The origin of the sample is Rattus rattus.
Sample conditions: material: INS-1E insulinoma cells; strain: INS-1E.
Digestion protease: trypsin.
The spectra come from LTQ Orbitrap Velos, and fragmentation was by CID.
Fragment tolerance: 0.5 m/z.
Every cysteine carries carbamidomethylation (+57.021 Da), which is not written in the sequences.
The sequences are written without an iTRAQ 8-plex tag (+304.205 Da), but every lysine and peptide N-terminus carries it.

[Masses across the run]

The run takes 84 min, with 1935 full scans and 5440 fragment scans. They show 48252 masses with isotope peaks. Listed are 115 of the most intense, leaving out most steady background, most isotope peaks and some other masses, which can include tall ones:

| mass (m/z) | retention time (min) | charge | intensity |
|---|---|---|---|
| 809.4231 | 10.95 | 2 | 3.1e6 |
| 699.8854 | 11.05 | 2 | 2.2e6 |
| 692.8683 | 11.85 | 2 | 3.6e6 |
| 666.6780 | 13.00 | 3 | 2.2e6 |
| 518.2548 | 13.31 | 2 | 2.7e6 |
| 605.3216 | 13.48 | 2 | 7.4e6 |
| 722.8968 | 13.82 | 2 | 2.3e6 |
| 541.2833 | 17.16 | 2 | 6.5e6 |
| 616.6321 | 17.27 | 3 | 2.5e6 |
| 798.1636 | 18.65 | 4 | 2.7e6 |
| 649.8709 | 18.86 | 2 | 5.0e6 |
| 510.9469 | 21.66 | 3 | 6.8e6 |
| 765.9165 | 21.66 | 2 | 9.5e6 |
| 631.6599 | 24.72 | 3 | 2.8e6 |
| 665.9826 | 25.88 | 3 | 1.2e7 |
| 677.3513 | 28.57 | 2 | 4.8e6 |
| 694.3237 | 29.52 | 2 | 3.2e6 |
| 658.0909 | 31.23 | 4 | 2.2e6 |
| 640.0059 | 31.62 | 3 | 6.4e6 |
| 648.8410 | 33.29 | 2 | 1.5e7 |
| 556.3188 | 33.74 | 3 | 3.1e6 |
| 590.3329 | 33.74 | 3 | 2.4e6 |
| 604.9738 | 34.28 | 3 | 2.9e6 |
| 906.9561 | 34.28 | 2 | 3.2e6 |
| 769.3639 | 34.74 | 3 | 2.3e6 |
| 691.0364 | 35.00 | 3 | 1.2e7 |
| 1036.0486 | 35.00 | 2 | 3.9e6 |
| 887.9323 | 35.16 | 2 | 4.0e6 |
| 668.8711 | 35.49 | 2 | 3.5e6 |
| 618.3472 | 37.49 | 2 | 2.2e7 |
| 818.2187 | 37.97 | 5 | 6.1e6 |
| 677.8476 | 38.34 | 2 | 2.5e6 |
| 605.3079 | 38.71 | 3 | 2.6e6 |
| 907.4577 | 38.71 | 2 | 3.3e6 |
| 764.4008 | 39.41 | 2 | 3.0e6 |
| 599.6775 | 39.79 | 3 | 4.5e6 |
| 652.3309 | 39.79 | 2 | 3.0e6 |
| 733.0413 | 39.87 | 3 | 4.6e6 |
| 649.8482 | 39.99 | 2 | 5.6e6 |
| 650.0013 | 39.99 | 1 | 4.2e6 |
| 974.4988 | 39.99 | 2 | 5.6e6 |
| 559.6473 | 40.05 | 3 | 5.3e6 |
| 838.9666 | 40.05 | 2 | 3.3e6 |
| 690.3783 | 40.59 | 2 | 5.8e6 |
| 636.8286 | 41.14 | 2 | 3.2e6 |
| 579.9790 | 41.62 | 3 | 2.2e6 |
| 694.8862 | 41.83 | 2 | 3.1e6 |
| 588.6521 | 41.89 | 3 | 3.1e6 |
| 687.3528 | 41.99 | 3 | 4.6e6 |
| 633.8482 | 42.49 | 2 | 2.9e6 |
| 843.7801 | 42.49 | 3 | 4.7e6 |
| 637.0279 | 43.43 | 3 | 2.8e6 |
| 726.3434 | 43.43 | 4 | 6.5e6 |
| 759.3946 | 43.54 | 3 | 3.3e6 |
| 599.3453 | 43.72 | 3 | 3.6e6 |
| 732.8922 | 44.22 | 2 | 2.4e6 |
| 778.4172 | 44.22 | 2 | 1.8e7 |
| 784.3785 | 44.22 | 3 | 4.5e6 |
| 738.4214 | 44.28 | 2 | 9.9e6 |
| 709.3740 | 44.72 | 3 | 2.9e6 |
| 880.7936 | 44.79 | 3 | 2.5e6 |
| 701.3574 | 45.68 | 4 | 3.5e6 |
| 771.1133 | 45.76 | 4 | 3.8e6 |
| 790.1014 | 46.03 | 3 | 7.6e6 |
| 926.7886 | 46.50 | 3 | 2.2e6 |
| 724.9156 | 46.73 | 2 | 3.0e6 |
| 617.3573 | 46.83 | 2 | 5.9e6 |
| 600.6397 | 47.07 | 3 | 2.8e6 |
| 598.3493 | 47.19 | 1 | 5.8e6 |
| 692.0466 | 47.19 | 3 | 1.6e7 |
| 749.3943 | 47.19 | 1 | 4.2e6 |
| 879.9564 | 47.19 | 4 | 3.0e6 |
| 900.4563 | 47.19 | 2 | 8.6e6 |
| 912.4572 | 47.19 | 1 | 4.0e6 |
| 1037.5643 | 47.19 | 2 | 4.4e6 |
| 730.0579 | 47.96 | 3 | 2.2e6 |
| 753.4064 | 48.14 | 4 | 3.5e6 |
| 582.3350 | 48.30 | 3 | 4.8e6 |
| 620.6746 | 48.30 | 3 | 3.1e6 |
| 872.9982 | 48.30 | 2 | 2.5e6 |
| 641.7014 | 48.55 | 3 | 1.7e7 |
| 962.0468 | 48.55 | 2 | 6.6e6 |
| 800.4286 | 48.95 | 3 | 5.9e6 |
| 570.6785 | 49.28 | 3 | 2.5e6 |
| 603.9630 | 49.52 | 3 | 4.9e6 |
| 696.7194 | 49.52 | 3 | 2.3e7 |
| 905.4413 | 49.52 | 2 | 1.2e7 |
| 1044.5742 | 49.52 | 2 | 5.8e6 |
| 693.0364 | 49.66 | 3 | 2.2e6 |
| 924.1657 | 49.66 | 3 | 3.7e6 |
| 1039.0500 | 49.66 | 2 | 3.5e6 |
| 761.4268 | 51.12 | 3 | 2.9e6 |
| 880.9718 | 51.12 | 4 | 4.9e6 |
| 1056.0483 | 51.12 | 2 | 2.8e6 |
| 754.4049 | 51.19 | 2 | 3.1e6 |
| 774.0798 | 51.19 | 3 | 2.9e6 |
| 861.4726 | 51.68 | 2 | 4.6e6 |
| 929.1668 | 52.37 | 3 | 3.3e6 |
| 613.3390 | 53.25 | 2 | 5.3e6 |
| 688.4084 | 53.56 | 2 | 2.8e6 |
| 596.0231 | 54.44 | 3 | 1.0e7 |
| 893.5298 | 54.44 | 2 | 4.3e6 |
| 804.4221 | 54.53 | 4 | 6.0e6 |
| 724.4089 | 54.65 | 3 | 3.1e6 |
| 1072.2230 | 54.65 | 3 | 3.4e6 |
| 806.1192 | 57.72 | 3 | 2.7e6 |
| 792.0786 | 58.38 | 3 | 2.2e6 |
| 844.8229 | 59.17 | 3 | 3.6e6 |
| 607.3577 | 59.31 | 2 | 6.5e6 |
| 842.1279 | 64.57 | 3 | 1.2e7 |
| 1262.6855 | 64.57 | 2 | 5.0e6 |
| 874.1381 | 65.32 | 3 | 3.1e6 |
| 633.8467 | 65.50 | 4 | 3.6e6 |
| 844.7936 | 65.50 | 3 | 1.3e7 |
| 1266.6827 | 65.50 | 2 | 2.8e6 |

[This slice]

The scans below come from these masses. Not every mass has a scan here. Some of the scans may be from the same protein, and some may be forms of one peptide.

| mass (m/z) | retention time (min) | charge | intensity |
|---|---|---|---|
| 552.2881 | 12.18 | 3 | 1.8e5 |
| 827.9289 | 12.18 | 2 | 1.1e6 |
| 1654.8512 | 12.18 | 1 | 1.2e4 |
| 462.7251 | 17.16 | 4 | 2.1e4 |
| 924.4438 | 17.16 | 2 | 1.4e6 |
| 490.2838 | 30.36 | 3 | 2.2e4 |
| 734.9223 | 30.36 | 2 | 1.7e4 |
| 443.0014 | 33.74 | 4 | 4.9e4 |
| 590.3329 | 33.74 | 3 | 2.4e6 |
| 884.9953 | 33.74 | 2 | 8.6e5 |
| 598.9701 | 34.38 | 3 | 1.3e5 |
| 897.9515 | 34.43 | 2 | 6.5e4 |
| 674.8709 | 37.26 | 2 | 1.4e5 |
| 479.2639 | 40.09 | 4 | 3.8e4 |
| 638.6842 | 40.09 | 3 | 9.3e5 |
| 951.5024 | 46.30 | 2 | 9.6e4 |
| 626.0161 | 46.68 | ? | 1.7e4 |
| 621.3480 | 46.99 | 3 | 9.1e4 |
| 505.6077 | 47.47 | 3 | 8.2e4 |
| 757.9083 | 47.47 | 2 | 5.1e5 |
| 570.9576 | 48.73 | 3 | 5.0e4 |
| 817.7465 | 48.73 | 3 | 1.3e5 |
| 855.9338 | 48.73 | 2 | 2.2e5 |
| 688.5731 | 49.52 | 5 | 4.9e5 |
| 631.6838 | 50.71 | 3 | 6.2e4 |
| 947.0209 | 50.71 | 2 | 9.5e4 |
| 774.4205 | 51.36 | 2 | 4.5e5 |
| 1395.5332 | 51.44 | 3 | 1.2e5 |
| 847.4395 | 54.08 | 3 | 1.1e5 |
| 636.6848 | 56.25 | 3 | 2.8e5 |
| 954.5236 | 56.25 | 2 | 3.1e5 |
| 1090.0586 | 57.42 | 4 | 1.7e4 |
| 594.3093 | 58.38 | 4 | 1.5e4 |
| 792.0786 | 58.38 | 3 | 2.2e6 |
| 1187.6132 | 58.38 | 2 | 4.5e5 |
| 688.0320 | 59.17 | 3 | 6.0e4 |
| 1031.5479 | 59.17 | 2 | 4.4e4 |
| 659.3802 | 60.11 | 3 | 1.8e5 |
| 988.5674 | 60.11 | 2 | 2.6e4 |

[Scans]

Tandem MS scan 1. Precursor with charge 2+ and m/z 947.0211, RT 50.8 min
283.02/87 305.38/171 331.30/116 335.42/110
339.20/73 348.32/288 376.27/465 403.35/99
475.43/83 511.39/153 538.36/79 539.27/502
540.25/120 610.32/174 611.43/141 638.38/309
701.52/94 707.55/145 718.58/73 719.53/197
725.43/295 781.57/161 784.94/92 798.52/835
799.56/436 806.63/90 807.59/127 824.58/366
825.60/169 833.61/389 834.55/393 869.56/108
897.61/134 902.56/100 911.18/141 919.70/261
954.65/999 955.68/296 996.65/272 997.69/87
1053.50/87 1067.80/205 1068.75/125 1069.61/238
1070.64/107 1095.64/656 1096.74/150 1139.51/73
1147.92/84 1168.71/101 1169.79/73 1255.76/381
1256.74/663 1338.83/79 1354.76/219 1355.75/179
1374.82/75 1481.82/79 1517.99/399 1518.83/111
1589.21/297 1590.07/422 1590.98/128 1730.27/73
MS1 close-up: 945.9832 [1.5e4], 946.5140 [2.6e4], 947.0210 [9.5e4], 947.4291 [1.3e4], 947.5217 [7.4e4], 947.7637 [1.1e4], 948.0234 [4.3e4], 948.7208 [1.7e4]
Sequences that fit: {"AYVSVDGVPQGILDR": "99%"}
Marked peaks:
- y3, 403.35
- y6, 701.52
- y7, 798.52
- y8, 897.61
- y9, 954.65
- y10, 1069.61
- y11, 1168.71
- y12, 1255.76
- y13, 1354.76
- y14, 1517.99
- b1, 376.27
- b2, 539.27
- b3, 638.38
- b4, 725.43
- b5, 824.58
- b7, 996.65
- b8, 1095.64
- b4-H2O, 707.55
- b5-H2O, 806.63
- a1, 348.32
- a2, 511.39
- a3, 610.32
- b2 M+1, 540.25
- y7 M+1, 799.56
- b5 M+1, 825.60
- y9 M+1, 955.68
- b7 M+1, 997.69
- y10 M+1, 1070.64
- b8 M+1, 1096.74
- y11 M+1, 1169.79
- y13 M+1, 1355.75
- y14 M+1, 1518.83

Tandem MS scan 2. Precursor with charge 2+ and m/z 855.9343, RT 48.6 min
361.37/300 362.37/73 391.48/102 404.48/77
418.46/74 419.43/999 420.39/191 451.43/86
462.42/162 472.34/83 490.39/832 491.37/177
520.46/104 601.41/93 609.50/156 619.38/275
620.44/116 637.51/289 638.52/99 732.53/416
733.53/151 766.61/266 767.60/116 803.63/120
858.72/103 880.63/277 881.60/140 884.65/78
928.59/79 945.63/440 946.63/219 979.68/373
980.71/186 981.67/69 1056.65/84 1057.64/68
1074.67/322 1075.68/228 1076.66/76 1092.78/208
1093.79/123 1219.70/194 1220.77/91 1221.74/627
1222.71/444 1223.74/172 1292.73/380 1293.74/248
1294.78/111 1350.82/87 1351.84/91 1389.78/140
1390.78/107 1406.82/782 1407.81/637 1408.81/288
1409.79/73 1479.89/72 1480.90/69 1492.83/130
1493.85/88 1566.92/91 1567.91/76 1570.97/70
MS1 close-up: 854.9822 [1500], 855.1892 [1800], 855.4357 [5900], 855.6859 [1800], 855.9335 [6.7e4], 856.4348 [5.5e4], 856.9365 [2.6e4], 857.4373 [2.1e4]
Sequences that fit: {"NAFENVLEEEGR": "99%"}
Marked peaks:
- y3, 361.37
- y4, 490.39
- y5, 619.38
- y6, 732.53
- y8, 945.63
- y9, 1074.67
- y10, 1221.74
- y11, 1292.73
- b1, 419.43
- b3, 637.51
- b4, 766.61
- b5, 880.63
- b6, 979.68
- b7, 1092.78
- b9, 1350.82
- b10, 1479.89
- y5-H2O, 601.41
- y8-NH3, 928.59
- y9-H2O, 1056.65
- a1, 391.48
- a2, 462.42
- a3, 609.50
- y4-H2O or b2-H2O, 472.34
- y3 M+1, 362.37
- b1 M+1, 420.39
- y4 M+1, 491.37
- b3 M+1, 638.52
- y6 M+1, 733.53
- b4 M+1, 767.60
- b5 M+1, 881.60
- y8 M+1, 946.63
- b6 M+1, 980.71
- b7 M+1, 1093.79
- y10 M+1, 1222.71
- y11 M+1, 1293.74
- b9 M+1, 1351.84
- b10 M+1, 1480.90

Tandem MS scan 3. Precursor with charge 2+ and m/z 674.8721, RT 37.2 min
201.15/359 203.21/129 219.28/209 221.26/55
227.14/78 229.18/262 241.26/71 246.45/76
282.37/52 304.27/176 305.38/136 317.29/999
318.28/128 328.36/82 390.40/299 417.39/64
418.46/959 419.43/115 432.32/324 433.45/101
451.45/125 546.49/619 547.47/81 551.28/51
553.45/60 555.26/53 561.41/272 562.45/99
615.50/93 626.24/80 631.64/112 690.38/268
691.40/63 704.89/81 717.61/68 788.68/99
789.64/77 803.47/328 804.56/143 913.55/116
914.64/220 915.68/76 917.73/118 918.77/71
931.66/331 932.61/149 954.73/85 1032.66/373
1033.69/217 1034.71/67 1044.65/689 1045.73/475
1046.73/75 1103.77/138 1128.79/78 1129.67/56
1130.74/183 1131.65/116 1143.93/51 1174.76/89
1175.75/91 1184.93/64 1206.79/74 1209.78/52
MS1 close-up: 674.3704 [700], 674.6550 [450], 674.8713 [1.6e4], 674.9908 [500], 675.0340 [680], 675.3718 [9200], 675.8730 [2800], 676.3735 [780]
Sequences that fit: {"LQIEEDAAR": "99%"}
Marked peaks:
- y2, 246.45
- y3, 317.29
- y4, 432.32
- y5, 561.41
- y6, 690.38
- y7, 803.47
- y8, 931.66
- b1, 418.46
- b2, 546.49
- b4, 788.68
- b5, 917.73
- b6, 1032.66
- b7, 1103.77
- b8, 1174.76
- y2-NH3, 229.18
- y8-H2O, 913.55
- a1, 390.40
- a3, 631.64
- b1 M+1, 419.43
- y4 M+1, 433.45
- b2 M+1, 547.47
- y5 M+1, 562.45
- y6 M+1, 691.40
- y7 M+1, 804.56
- b5 M+1, 918.77
- y8 M+1, 932.61
- b6 M+1, 1033.69

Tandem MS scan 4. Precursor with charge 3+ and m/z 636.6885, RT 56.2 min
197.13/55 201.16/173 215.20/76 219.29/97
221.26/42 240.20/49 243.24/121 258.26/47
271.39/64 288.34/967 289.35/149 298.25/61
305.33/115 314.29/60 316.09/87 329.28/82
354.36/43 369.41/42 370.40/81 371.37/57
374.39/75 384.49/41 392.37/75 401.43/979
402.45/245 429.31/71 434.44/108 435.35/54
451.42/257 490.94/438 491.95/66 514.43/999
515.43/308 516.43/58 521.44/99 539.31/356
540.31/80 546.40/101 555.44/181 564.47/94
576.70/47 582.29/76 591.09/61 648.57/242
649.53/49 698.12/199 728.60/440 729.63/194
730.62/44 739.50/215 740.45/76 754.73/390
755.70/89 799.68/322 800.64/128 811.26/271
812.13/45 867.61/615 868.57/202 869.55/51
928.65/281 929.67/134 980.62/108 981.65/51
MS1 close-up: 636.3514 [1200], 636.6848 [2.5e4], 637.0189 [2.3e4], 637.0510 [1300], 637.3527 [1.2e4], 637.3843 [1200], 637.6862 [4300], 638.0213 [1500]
Sequences that fit: {"SM[Oxidation]AEQIEADVILLR": "90%"}
Marked peaks:
- y2, 288.34
- y3, 401.43
- y4, 514.43
- y6, 728.60
- y7, 799.68
- y8, 928.65
- b1, 392.37
- b2, 539.31
- b4, 739.50
- b4++, 370.40
- b6, 980.62
- b6++, 490.94
- b7++, 555.44
- b8++, 591.09
- b9++, 648.57
- b10++, 698.12
- b11++, 754.73
- b12++, 811.26
- y2-NH3, 271.39
- b7-H2O++, 546.40
- y9++ or b2-H2O, 521.44
- b13++ or b5, 867.61
- y3 M+1, 402.45
- y4 M+1, 515.43
- b2 M+1, 540.31
- y6 M+1, 729.63
- b4 M+1, 740.45
- y7 M+1, 800.64
- y8 M+1, 929.67
- b6 M+1, 981.65

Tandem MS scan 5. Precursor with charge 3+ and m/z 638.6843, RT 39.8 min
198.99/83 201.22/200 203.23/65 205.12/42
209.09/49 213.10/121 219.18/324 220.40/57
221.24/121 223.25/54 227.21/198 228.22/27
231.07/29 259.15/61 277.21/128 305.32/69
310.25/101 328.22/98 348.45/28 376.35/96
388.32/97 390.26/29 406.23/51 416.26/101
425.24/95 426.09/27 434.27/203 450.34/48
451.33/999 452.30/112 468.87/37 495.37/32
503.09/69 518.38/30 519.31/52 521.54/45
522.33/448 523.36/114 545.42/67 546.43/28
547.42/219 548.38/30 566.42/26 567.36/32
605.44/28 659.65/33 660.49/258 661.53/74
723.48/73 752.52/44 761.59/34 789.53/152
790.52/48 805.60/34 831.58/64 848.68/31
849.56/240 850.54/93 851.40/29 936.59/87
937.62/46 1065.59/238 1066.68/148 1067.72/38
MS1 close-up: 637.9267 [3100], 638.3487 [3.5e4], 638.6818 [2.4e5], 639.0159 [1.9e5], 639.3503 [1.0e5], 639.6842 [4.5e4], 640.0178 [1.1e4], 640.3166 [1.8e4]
Sequences that fit: {"ELLEM[Oxidation]EPETAK": "99%"}
Marked peaks:
- y1, 451.33
- y2, 522.33
- y4, 752.52
- y5, 849.56
- y5++, 425.24
- b1, 434.27
- b2, 547.42
- b3, 660.49
- b4, 789.53
- b5, 936.59
- b5++, 468.87
- b6, 1065.59
- y3-H2O, 605.44
- y5-H2O, 831.58
- y5-H2O++, 416.26
- a1, 406.23
- a2, 519.31
- y1 M+1, 452.30
- y2 M+1, 523.36
- b2 M+1, 548.38
- b3 M+1, 661.53
- b4 M+1, 790.52
- y5 M+1, 850.54
- b5 M+1, 937.62
- b6 M+1, 1066.68

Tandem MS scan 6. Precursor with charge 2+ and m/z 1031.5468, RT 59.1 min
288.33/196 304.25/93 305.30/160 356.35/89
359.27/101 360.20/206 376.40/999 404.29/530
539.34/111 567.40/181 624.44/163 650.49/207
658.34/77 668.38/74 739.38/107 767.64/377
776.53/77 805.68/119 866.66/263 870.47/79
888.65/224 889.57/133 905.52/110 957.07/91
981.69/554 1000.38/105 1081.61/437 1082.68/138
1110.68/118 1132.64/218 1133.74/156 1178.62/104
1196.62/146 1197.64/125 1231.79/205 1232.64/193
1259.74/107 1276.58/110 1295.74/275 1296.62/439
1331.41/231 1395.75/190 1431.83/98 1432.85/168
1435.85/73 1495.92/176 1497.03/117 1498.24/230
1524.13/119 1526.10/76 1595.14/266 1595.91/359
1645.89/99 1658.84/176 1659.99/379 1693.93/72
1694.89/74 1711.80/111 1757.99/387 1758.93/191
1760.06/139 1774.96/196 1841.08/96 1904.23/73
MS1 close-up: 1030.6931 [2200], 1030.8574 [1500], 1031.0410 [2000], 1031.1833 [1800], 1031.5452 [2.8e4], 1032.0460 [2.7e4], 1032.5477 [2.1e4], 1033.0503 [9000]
Sequences that fit: {"VYTVVDEM[Oxidation]FLAGEIR": "99%"}
Marked peaks:
- y2, 288.33
- y6, 658.34
- y7, 805.68
- y9, 1081.61
- y10, 1196.62
- y11, 1295.74
- y13, 1495.92
- y14, 1658.84
- b1, 404.29
- b2, 567.40
- b3, 668.38
- b4, 767.64
- b5, 866.66
- b6, 981.69
- b7, 1110.68
- b12, 1645.89
- b13, 1774.96
- y10-H2O, 1178.62
- b3-H2O, 650.49
- a1, 376.40
- a2, 539.34
- y9 M+1, 1082.68
- y10 M+1, 1197.64
- y13 M+1, 1497.03

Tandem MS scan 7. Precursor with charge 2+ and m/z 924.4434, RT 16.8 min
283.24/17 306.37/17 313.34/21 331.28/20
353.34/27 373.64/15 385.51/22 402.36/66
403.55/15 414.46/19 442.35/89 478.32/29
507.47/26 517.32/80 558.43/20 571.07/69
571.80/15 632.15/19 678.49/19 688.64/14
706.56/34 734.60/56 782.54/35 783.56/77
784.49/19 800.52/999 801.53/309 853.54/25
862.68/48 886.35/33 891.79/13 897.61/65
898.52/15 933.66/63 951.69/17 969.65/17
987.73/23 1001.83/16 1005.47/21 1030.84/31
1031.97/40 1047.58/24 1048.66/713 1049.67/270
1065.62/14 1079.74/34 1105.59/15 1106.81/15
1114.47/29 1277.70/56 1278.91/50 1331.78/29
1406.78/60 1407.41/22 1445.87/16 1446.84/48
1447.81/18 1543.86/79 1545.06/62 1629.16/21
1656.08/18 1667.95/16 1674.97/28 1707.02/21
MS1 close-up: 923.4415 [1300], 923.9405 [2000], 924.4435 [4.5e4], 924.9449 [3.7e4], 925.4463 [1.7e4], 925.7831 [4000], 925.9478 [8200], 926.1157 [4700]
Sequences that fit: {"HEYQAN[Deamidated]GPEDLNR": "99%"}
Marked peaks:
- y3, 402.36
- y4, 517.32
- y7, 800.52
- y10, 1114.47
- y11, 1277.70
- y12, 1406.78
- b1, 442.35
- b3, 734.60
- b4, 862.68
- b5, 933.66
- b6, 1048.66
- b9, 1331.78
- b10, 1446.84
- y7-H2O, 782.54
- y7-NH3, 783.56
- y8-H2O, 897.61
- a3, 706.56
- y3 M+1, 403.55
- y7-NH3 M+1, 784.49
- y7 M+1, 801.53
- b6 M+1, 1049.67
- b10 M+1, 1447.81

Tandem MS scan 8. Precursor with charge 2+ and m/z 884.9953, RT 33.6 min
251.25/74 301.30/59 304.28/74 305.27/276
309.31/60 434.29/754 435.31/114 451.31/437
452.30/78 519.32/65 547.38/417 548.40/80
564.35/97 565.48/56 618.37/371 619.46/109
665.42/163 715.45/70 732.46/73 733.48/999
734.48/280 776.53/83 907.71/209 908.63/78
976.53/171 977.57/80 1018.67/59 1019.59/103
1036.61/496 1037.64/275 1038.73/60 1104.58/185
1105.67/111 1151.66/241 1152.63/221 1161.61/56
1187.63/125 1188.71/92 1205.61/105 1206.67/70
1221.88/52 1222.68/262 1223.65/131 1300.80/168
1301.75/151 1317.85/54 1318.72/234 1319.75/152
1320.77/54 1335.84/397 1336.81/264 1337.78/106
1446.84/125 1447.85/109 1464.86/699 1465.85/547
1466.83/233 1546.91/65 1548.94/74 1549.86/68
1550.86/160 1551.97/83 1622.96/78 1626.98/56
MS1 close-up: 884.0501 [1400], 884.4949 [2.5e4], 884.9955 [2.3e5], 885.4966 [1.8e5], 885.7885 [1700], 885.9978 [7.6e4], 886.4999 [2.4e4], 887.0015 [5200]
Sequences that fit: {"ELADENQTLK": "99%"}
Marked peaks:
- y1, 451.31
- y2, 564.35
- y3, 665.42
- y5, 907.71
- y6, 1036.61
- y7, 1151.66
- y8, 1222.68
- y9, 1335.84
- b1, 434.29
- b2, 547.38
- b3, 618.37
- b4, 733.48
- b6, 976.53
- b7, 1104.58
- b8, 1205.61
- b9, 1318.72
- y4-NH3, 776.53
- y6-H2O, 1018.67
- y6-NH3, 1019.59
- y9-H2O, 1317.85
- b4-H2O, 715.45
- b8-H2O, 1187.63
- b9-H2O, 1300.80
- b1 M+1, 435.31
- y1 M+1, 452.30
- b2 M+1, 548.40
- b3 M+1, 619.46
- b4 M+1, 734.48
- y5 M+1, 908.63
- b6 M+1, 977.57
- y6 M+1, 1037.64
- b7 M+1, 1105.67
- y7 M+1, 1152.63
- b8-H2O M+1, 1188.71
- b8 M+1, 1206.67
- y8 M+1, 1223.65
- b9-H2O M+1, 1301.75
- b9 M+1, 1319.75
- y9 M+1, 1336.81

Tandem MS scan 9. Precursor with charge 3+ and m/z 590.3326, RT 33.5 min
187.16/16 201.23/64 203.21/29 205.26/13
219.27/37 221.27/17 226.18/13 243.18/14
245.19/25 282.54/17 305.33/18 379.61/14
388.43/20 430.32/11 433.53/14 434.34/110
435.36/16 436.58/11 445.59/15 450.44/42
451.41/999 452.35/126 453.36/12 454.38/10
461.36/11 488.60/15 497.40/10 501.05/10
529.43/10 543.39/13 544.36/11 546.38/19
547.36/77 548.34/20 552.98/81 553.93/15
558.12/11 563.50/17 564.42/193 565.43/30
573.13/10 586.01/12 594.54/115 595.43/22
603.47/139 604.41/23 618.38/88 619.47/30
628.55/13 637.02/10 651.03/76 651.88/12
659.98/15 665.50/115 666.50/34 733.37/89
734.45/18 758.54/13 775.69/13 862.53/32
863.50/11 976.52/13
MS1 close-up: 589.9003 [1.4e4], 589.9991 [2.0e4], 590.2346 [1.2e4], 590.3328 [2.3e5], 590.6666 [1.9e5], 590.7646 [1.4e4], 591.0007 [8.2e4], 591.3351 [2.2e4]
Same neutral mass as scan 8, at another charge and at about the same time. The peaks in common include that scan's b3, b4, y1, y2 and y3.
Sequences that fit: {"ELADENQTLK": "99%"}
Marked peaks:
- y1, 451.41
- y2, 564.42
- y3, 665.50
- b3, 618.38
- b4, 733.37
- b5, 862.53
- b7++, 552.98
- b8++, 603.47
- b8-H2O++, 594.54
- b9-H2O++, 651.03
- b1 or y1-NH3, 434.34
- y1 M+1, 452.35
- y2 M+1, 565.43
- b3 M+1, 619.47
- y3 M+1, 666.50
- b4 M+1, 734.45
- b5 M+1, 863.50

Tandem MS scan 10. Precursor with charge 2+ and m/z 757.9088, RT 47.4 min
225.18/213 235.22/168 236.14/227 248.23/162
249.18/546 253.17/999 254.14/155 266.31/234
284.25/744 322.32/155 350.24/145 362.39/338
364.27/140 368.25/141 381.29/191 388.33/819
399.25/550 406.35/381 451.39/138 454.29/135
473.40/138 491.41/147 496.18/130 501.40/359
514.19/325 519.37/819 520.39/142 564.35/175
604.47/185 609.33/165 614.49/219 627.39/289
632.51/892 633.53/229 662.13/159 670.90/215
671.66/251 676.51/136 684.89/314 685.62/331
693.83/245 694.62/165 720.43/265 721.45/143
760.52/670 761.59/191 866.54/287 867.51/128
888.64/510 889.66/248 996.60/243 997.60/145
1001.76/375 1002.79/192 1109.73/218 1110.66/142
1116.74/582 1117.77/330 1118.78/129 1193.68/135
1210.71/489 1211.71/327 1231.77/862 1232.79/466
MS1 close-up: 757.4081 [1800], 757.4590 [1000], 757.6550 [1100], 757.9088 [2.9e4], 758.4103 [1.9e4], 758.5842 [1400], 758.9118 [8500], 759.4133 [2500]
Sequences that fit: {"TLLQQLDDHQ": "99%"}
Marked peaks:
- y2, 284.25
- y3, 399.25
- y4, 514.19
- y5, 627.39
- y8, 996.60
- y9, 1109.73
- b1, 406.35
- b2, 519.37
- b3, 632.51
- b4, 760.52
- b5, 888.64
- b6, 1001.76
- b7, 1116.74
- b8, 1231.77
- y5-H2O, 609.33
- b2-H2O, 501.40
- b3-H2O, 614.49
- a2, 491.41
- a3, 604.47
- b2 M+1, 520.39
- b3 M+1, 633.53
- b4 M+1, 761.59
- b5 M+1, 889.66
- y8 M+1, 997.60
- b6 M+1, 1002.79
- y9 M+1, 1110.66
- b7 M+1, 1117.77
- b8 M+1, 1232.79

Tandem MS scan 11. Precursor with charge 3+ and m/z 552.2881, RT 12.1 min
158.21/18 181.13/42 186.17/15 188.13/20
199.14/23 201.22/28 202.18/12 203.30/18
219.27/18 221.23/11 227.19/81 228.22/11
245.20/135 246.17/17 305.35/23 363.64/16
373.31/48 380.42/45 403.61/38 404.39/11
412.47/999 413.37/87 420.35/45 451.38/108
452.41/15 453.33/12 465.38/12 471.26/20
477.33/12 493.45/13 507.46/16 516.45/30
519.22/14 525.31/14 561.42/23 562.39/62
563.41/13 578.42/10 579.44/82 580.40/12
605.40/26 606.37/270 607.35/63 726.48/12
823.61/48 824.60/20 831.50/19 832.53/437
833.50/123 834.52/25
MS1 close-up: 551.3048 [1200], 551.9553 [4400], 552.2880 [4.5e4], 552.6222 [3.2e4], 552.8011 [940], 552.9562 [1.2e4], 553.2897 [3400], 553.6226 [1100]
Sequences that fit: {"DGEPEPM[Oxidation]QK": "99%"}
Marked peaks:
- y1, 451.38
- y2, 579.44
- y4, 823.61
- y4++, 412.47
- b1, 420.35
- b3, 606.37
- b5, 832.53
- y2-H2O, 561.42
- y2-NH3, 562.39
- y6-H2O++, 516.45
- y1 M+1, 452.41
- y2-NH3 M+1, 563.41
- y2 M+1, 580.40
- b3 M+1, 607.35
- y4 M+1, 824.60
- b5 M+1, 833.50

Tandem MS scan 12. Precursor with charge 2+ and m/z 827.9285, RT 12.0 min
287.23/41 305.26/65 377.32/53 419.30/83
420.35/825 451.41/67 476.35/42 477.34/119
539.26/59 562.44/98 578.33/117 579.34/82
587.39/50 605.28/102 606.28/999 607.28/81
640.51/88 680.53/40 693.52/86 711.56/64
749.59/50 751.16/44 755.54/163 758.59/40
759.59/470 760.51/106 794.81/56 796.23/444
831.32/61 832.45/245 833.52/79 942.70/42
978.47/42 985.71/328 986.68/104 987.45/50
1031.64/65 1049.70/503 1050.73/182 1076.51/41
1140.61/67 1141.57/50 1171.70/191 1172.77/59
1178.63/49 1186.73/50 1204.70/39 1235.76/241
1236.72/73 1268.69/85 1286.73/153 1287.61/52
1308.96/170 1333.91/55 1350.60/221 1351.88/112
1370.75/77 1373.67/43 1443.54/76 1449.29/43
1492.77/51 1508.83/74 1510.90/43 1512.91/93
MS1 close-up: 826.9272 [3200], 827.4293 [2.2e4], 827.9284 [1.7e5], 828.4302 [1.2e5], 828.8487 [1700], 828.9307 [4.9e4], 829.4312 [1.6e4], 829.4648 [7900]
The same neutral mass as scan 11, in a different charge state and at about the same time. Shared peaks include scan 11's b1, b3, b5 and y1.
Sequences that fit: {"DGEPEPM[Oxidation]QK": "99%"}
Marked peaks:
- y1, 451.41
- y6, 1049.70
- y7, 1178.63
- y8, 1235.76
- b1, 420.35
- b2, 477.34
- b3, 606.28
- b5, 832.45
- b7, 1076.51
- b8, 1204.70
- y2-NH3, 562.44
- y6-H2O, 1031.64
- b8-H2O, 1186.73
- a3, 578.33
- b3 M+1, 607.28
- b5 M+1, 833.52
- y6 M+1, 1050.73
- y8 M+1, 1236.72

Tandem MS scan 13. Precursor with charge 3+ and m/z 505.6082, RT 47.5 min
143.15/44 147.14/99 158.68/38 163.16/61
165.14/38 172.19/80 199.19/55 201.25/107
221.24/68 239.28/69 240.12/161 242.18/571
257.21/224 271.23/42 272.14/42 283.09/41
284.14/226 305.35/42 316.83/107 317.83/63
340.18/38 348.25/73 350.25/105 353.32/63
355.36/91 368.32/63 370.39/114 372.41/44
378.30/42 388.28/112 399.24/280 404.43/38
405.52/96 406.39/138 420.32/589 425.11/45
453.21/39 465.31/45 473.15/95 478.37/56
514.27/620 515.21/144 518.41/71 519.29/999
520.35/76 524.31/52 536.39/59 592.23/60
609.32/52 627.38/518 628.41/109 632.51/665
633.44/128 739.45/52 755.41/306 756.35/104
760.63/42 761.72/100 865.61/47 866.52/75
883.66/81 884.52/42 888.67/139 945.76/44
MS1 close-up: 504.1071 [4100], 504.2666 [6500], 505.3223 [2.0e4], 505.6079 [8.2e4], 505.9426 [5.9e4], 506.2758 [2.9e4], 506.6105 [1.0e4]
Same neutral mass as scan 10, in a different charge state and at about the same time. The peaks in common include scan 10's b2, b3, b4, b5, y2, y3, y4 and y5.
Sequences that fit: {"TLLQQLDDHQ": "99%"}
Marked peaks:
- y1, 147.14
- y2, 284.14
- y3, 399.24
- y4, 514.27
- y5, 627.38
- y6, 755.41
- b1, 406.39
- b2, 519.29
- b3, 632.51
- b3++, 316.83
- b4, 760.63
- b5, 888.67
- y5-H2O, 609.32
- y4 M+1, 515.21
- b2 M+1, 520.35
- y5 M+1, 628.41
- b3 M+1, 633.44
- y6 M+1, 756.35

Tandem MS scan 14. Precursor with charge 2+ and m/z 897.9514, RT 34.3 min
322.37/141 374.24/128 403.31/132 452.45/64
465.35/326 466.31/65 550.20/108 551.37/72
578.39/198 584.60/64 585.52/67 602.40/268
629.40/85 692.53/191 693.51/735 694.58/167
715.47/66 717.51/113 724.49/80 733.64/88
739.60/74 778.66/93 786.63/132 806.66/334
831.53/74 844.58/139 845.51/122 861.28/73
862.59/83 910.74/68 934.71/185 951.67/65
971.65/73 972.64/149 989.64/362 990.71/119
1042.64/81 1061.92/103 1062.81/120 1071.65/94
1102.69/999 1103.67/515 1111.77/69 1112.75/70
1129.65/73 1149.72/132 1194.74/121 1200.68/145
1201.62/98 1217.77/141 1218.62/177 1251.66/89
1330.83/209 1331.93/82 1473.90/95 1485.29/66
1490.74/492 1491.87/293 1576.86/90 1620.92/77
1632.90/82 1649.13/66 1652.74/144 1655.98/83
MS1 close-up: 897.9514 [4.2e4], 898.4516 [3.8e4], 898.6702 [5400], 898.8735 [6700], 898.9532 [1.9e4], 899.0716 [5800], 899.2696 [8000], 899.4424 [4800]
Sequences that fit: {"CIDIQQSNEVER": "99%"}
Marked peaks:
- y3, 403.31
- y6, 733.64
- y8, 989.64
- y9, 1102.69
- y10, 1217.77
- y11, 1330.83
- b1, 465.35
- b2, 578.39
- b3, 693.51
- b4, 806.66
- b5, 934.71
- b6, 1062.81
- b7, 1149.72
- b11, 1620.92
- y5-NH3, 629.40
- y6-H2O, 715.47
- y7-NH3, 844.58
- y8-H2O, 971.65
- y8-NH3, 972.64
- y10-NH3, 1200.68
- b10-H2O, 1473.90
- a4, 778.66
- b1 M+1, 466.31
- b3 M+1, 694.58
- y8 M+1, 990.71
- y9 M+1, 1103.67
- y10-NH3 M+1, 1201.62
- y11 M+1, 1331.93

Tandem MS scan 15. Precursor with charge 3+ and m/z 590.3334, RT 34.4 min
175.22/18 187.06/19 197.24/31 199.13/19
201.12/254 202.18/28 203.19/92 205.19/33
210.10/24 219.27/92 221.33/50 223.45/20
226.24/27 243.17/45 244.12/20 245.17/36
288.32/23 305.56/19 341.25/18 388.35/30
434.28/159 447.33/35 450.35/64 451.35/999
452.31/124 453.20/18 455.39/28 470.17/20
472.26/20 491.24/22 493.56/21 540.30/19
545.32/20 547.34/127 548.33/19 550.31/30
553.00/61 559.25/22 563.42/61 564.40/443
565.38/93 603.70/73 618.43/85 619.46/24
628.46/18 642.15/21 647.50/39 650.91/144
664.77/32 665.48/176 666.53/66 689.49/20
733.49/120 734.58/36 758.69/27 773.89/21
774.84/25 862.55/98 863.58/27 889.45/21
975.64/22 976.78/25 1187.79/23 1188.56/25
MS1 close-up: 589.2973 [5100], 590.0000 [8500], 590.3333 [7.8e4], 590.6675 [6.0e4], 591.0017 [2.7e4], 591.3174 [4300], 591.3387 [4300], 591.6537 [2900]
Same neutral mass as scan 8, in a different charge state. The peaks in common include that scan's b1, b2, b3, b4, y1, y2 and y3.
Sequences that fit: {"ELADENQTLK": "99%"}
Marked peaks:
- y1, 451.35
- y1++, 226.24
- y2, 564.40
- y3, 665.48
- b1, 434.28
- b2, 547.34
- b3, 618.43
- b4, 733.49
- b5, 862.55
- b7++, 553.00
- y3-H2O, 647.50
- b8-NH3, 1188.56
- b9-H2O++, 650.91
- y1 M+1, 452.31
- b2 M+1, 548.33
- y2 M+1, 565.38
- b3 M+1, 619.46
- y3 M+1, 666.53
- b4 M+1, 734.58
- b5 M+1, 863.58

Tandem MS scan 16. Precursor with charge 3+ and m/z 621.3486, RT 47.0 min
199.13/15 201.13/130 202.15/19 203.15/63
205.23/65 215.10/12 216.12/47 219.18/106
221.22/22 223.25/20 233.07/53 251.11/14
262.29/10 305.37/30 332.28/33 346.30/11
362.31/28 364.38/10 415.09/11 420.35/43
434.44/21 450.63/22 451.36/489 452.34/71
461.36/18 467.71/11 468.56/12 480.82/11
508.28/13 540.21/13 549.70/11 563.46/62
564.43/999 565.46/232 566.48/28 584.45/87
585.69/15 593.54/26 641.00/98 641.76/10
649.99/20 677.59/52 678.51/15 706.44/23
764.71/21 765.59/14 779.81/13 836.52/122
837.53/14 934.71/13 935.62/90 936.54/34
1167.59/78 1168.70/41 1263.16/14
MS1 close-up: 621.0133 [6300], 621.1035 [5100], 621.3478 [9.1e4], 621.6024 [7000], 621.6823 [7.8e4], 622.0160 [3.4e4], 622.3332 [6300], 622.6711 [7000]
Sequences that fit: {"ESDAEVYSIIK": "99%"}
Marked peaks:
- y1, 451.36
- y2, 564.43
- y3, 677.59
- y4, 764.71
- b5, 836.52
- b6, 935.62
- b8++, 593.54
- b9++, 649.99
- b8-H2O, 1167.59
- b8-H2O++, 584.45
- b9-H2O++, 641.00
- y1 M+1, 452.34
- y2 M+1, 565.46
- y3 M+1, 678.51
- b5 M+1, 837.53
- b6 M+1, 936.54
- b8-H2O M+1, 1168.70

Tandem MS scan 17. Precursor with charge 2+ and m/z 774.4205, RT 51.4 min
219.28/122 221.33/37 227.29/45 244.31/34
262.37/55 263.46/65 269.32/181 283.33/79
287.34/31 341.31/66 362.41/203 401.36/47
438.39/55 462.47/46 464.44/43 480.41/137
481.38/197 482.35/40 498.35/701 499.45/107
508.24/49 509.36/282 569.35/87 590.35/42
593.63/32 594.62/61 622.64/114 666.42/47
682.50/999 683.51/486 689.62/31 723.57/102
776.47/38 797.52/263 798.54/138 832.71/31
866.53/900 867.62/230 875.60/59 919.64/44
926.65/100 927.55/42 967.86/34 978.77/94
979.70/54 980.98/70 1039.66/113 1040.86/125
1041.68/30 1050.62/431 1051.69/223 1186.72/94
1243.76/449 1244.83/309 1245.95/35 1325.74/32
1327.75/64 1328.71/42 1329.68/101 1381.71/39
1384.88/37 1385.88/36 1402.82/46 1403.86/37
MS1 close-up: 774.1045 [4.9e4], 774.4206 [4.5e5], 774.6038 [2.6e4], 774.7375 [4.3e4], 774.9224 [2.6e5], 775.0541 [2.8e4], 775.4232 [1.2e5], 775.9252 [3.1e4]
Sequences that fit: {"GFLEDLAPPER": "99%"}
Marked peaks:
- y3, 401.36
- y4, 498.35
- y5, 569.35
- y6, 682.50
- y7, 797.52
- y8, 926.65
- y9, 1039.66
- y10, 1186.72
- b1, 362.41
- b2, 509.36
- b3, 622.64
- b5, 866.53
- b7, 1050.62
- y2-NH3, 287.34
- y4-H2O, 480.41
- a3, 594.62
- a4, 723.57
- a2 or y4-NH3, 481.38
- y4 M+1, 499.45
- y6 M+1, 683.51
- y7 M+1, 798.54
- b5 M+1, 867.62
- y8 M+1, 927.55
- b7 M+1, 1051.69

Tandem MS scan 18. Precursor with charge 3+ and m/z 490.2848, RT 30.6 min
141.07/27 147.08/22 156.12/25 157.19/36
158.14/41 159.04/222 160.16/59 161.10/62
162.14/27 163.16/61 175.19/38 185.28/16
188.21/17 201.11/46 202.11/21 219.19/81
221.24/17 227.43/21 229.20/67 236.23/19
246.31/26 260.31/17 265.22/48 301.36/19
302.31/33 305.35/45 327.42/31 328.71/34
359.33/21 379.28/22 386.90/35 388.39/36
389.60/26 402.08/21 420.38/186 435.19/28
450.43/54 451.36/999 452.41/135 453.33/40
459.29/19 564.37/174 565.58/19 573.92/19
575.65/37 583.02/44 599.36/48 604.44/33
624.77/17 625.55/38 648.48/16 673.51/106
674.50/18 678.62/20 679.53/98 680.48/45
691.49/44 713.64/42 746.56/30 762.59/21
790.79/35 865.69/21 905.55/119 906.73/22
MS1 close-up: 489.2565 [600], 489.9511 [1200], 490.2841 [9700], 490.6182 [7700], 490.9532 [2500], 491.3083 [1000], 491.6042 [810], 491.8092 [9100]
Sequences that fit: {"DPSSVDIK": "98%"}
Marked peaks:
- y1, 451.36
- y2, 564.37
- y3, 679.53
- y5, 865.69
- b1, 420.38
- b3, 604.44
- b4, 691.49
- b6, 905.55
- b4-H2O, 673.51
- y1 M+1, 452.41
- b4-H2O M+1, 674.50
- y3 M+1, 680.48
- b6 M+1, 906.73

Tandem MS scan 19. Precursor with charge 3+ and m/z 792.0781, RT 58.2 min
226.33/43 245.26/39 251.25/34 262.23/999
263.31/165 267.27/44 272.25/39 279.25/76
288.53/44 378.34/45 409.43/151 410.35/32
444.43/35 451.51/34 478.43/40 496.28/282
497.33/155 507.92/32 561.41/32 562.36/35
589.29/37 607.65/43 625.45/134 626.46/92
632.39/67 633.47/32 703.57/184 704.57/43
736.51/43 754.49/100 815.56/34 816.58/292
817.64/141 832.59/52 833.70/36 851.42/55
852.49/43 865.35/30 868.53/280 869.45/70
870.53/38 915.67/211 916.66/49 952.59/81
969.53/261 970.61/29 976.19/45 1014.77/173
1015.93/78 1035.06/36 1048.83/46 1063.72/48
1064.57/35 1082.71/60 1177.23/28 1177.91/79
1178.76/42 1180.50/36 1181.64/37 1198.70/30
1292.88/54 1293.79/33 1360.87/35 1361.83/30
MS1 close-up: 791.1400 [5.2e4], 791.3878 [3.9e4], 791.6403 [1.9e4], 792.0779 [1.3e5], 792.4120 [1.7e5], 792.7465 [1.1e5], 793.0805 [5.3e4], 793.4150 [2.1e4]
Sequences that fit: {"GAQAAIVVYDITNEESFSR": "99%"}
Marked peaks:
- y2, 262.23
- y3, 409.43
- y4, 496.28
- y5, 625.45
- y6, 754.49
- y7, 868.53
- y8, 969.53
- y9, 1082.71
- y11, 1360.87
- b3, 561.41
- b4, 632.39
- b5, 703.57
- b6, 816.58
- b7, 915.67
- b8, 1014.77
- b9, 1177.91
- b10, 1292.88
- y2-NH3, 245.26
- y4-H2O, 478.43
- y6-H2O, 736.51
- y8-NH3, 952.59
- y3 M+1, 410.35
- b4 M+1, 633.47
- b5 M+1, 704.57
- b6 M+1, 817.64
- y7 M+1, 869.45
- b7 M+1, 916.66
- y8 M+1, 970.61
- b8 M+1, 1015.93
- b9 M+1, 1178.76
- b10 M+1, 1293.79
- y11 M+1, 1361.83

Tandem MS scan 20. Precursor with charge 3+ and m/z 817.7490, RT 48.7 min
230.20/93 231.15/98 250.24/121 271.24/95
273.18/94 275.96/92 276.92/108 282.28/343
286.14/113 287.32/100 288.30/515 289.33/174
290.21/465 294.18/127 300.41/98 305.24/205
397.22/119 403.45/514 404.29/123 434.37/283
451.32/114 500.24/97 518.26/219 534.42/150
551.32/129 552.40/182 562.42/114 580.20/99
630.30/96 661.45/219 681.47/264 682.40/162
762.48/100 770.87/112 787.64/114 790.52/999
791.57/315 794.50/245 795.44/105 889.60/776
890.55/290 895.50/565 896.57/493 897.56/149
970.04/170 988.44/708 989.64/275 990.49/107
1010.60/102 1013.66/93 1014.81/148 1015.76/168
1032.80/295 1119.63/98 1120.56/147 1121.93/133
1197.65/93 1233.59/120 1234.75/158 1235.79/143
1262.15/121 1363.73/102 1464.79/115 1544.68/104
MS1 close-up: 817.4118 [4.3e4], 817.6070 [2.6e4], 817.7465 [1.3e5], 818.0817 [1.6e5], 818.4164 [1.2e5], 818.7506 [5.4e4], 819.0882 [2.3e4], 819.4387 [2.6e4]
Sequences that fit: {"EAGVEVVTENSHTLYDLDR": "99%"}
Marked peaks:
- y2, 290.21
- y3, 403.45
- y4, 518.26
- y5, 681.47
- y6, 794.50
- y7, 895.50
- y9, 1119.63
- y10, 1233.59
- b1, 434.37
- b3, 562.42
- b4, 661.45
- b5, 790.52
- b6, 889.60
- y2-NH3, 273.18
- y9-H2O++, 551.32
- a3, 534.42
- a5, 762.48
- y3 M+1, 404.29
- b5 M+1, 791.57
- y6 M+1, 795.44
- b6 M+1, 890.55

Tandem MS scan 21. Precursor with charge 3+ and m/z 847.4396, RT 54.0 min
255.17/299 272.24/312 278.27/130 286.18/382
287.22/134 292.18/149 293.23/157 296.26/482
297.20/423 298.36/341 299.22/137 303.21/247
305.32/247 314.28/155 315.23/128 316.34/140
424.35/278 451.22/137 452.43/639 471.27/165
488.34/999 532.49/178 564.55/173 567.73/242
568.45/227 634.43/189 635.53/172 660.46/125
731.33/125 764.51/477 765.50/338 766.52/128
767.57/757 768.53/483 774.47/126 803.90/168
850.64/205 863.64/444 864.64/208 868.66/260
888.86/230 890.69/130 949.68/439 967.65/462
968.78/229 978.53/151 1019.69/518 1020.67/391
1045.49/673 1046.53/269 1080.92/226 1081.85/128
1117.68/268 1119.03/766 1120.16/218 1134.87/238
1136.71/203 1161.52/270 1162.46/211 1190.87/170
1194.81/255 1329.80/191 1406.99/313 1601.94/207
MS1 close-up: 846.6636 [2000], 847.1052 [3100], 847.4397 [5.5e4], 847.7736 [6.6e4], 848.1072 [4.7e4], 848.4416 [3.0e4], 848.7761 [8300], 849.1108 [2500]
Sequences that fit: {"FSLDTVINPDDRVFEQGGAR": "99%"}
Marked peaks:
- y3, 303.21
- y5, 488.34
- y7, 764.51
- y8, 863.64
- y9, 1019.69
- y10++, 567.73
- y13++, 731.33
- y19++, 1045.49
- b1, 452.43
- b4, 767.57
- b5, 868.66
- b6, 967.65
- b8, 1194.81
- b10, 1406.99
- y5-NH3, 471.27
- y10-NH3, 1117.68
- y12-NH3, 1329.80
- b3-H2O, 634.43
- b5-H2O, 850.64
- b6-H2O, 949.68
- a1, 424.35
- b4 M+1, 768.53
- y8 M+1, 864.64
- b6 M+1, 968.78
- y9 M+1, 1020.67

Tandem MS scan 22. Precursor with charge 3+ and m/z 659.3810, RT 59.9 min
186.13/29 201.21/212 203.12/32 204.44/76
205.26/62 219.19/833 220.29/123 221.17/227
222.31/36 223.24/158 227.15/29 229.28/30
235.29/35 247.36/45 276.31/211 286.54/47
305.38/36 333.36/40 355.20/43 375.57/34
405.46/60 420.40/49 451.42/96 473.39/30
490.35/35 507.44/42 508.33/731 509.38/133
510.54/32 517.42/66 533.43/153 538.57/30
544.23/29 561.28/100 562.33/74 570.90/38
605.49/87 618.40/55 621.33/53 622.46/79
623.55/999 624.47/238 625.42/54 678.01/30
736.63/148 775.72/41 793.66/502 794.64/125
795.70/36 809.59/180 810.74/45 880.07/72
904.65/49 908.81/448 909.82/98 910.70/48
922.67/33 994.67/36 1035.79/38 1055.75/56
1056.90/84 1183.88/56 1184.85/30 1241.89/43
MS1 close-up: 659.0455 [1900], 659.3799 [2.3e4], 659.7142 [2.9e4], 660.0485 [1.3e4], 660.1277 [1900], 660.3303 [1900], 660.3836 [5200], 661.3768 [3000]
Sequences that fit: {"DILYVFQGIDGK": "99%"}
Marked peaks:
- y1, 451.42
- y2, 508.33
- y3, 623.55
- y4, 736.63
- y5, 793.66
- b1, 420.40
- b2, 533.43
- b4, 809.59
- b5, 908.81
- b6, 1055.75
- b7, 1183.88
- y3-H2O, 605.49
- y6-NH3, 904.65
- y2 M+1, 509.38
- y3 M+1, 624.47
- y5 M+1, 794.64
- b4 M+1, 810.74
- b5 M+1, 909.82
- b7 M+1, 1184.85

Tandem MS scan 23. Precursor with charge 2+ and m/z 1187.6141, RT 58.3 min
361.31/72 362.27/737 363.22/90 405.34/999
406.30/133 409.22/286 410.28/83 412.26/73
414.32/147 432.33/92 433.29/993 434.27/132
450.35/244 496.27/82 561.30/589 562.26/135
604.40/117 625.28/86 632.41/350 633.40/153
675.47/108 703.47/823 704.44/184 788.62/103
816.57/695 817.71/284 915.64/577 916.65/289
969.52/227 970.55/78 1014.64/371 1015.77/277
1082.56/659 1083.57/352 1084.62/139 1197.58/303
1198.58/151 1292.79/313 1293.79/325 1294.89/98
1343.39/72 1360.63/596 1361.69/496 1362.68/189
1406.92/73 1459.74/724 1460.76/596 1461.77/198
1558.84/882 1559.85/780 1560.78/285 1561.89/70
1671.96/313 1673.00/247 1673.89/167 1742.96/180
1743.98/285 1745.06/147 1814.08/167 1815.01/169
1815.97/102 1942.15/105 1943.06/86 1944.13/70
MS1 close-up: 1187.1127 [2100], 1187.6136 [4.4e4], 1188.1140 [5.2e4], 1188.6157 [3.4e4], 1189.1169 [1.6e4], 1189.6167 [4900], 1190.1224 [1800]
Same neutral mass as scan 19, at another charge and at about the same time. Recurring here: that scan's b8, b10, y3, y4, y5, y8, y9 and y11.
Sequences that fit: {"GAQAAIVVYDITNEESFSR": "99%"}
Marked peaks:
- y3, 409.22
- y4, 496.27
- y5, 625.28
- y8, 969.52
- y9, 1082.56
- y10, 1197.58
- y11, 1360.63
- y12, 1459.74
- y13, 1558.84
- y14, 1671.96
- y15, 1742.96
- y16, 1814.08
- y17, 1942.15
- b1, 362.27
- b2, 433.29
- b3, 561.30
- b4, 632.41
- b5, 703.47
- b6, 816.57
- b7, 915.64
- b8, 1014.64
- b10, 1292.79
- a2, 405.34
- a4, 604.40
- a5, 675.47
- a6, 788.62
- b1 M+1, 363.22
- y3 M+1, 410.28
- b2 M+1, 434.27
- b3 M+1, 562.26
- b4 M+1, 633.40
- b5 M+1, 704.44
- b6 M+1, 817.71
- b7 M+1, 916.65
- y8 M+1, 970.55
- b8 M+1, 1015.77
- y9 M+1, 1083.57
- y10 M+1, 1198.58
- y11 M+1, 1361.69
- y12 M+1, 1460.76
- y13 M+1, 1559.85
- y14 M+1, 1673.00
- y16 M+1, 1815.01
- y17 M+1, 1943.06

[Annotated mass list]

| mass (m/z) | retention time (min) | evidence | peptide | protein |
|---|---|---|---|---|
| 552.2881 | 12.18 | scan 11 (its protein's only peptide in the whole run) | DGEPEPM[Oxidation]QK | Rbbp5 (rests on one peptide) |
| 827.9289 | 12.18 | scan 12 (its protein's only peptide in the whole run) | DGEPEPM[Oxidation]QK | Rbbp5 (rests on one peptide) |
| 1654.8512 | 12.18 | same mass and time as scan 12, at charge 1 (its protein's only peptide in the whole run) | DGEPEPM[Oxidation]QK | Rbbp5 (rests on one peptide) |
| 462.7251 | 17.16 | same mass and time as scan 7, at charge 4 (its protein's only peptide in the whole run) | HEYQAN[Deamidated]GPEDLNR | Dstn (rests on one peptide) |
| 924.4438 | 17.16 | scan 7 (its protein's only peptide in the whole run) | HEYQAN[Deamidated]GPEDLNR | Dstn (rests on one peptide) |
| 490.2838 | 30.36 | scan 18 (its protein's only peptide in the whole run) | DPSSVDIK | Ptpn1 (rests on one peptide) |
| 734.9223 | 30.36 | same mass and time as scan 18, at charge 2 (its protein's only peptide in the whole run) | DPSSVDIK | Ptpn1 (rests on one peptide) |
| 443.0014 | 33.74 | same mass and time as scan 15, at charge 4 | ELADENQTLK | Nsfl1c |
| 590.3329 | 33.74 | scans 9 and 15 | ELADENQTLK | Nsfl1c |
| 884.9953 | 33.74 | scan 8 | ELADENQTLK | Nsfl1c |
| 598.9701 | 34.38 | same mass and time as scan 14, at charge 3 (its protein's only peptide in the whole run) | CIDIQQSNEVER | Rictor (rests on one peptide) |
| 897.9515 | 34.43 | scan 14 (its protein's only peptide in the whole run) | CIDIQQSNEVER | Rictor (rests on one peptide) |
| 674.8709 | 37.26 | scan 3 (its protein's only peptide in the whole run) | LQIEEDAAR | Evpl (rests on one peptide) |
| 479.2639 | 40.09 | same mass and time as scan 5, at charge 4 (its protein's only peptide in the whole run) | ELLEM[Oxidation]EPETAK | Dicer1 (rests on one peptide) |
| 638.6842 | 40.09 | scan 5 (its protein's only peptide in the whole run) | ELLEM[Oxidation]EPETAK | Dicer1 (rests on one peptide) |
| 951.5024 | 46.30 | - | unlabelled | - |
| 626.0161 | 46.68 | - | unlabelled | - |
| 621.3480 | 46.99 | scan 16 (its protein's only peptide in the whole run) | ESDAEVYSIIK | Shmt1 (rests on one peptide) |
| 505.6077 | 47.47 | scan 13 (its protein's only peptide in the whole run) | TLLQQLDDHQ | Prpf40b (rests on one peptide) |
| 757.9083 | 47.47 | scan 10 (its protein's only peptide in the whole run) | TLLQQLDDHQ | Prpf40b (rests on one peptide) |
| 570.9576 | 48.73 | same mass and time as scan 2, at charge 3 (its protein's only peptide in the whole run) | NAFENVLEEEGR | Pdzk1ip1 (rests on one peptide) |
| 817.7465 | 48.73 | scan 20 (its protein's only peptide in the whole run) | EAGVEVVTENSHTLYDLDR | Cry2 (rests on one peptide) |
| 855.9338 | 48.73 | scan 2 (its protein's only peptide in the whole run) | NAFENVLEEEGR | Pdzk1ip1 (rests on one peptide) |
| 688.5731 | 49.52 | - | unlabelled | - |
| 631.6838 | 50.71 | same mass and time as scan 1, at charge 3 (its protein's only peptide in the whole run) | AYVSVDGVPQGILDR | Glb1 (rests on one peptide) |
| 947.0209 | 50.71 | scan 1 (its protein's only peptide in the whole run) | AYVSVDGVPQGILDR | Glb1 (rests on one peptide) |
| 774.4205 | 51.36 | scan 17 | GFLEDLAPPER | Nup98 |
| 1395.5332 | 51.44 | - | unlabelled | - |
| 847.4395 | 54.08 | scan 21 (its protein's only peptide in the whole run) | FSLDTVINPDDRVFEQGGAR | Isca2 (rests on one peptide) |
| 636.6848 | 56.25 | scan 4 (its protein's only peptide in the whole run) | SM[Oxidation]AEQIEADVILLR | Gtpbp1 (rests on one peptide) |
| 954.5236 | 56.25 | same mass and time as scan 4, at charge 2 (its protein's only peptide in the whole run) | SM[Oxidation]AEQIEADVILLR | Gtpbp1 (rests on one peptide) |
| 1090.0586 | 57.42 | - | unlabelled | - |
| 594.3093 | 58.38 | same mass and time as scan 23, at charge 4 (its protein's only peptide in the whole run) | GAQAAIVVYDITNEESFSR | Rab5a (rests on one peptide) |
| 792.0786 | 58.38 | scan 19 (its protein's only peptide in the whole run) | GAQAAIVVYDITNEESFSR | Rab5a (rests on one peptide) |
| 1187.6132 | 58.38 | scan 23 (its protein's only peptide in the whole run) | GAQAAIVVYDITNEESFSR | Rab5a (rests on one peptide) |
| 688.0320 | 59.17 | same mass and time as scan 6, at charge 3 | VYTVVDEM[Oxidation]FLAGEIR | Ap2s1 |
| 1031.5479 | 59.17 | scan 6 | VYTVVDEM[Oxidation]FLAGEIR | Ap2s1 |
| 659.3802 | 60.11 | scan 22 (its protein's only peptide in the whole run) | DILYVFQGIDGK | Tubgcp3 (rests on one peptide) |
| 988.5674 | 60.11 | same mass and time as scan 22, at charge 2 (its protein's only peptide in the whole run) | DILYVFQGIDGK | Tubgcp3 (rests on one peptide) |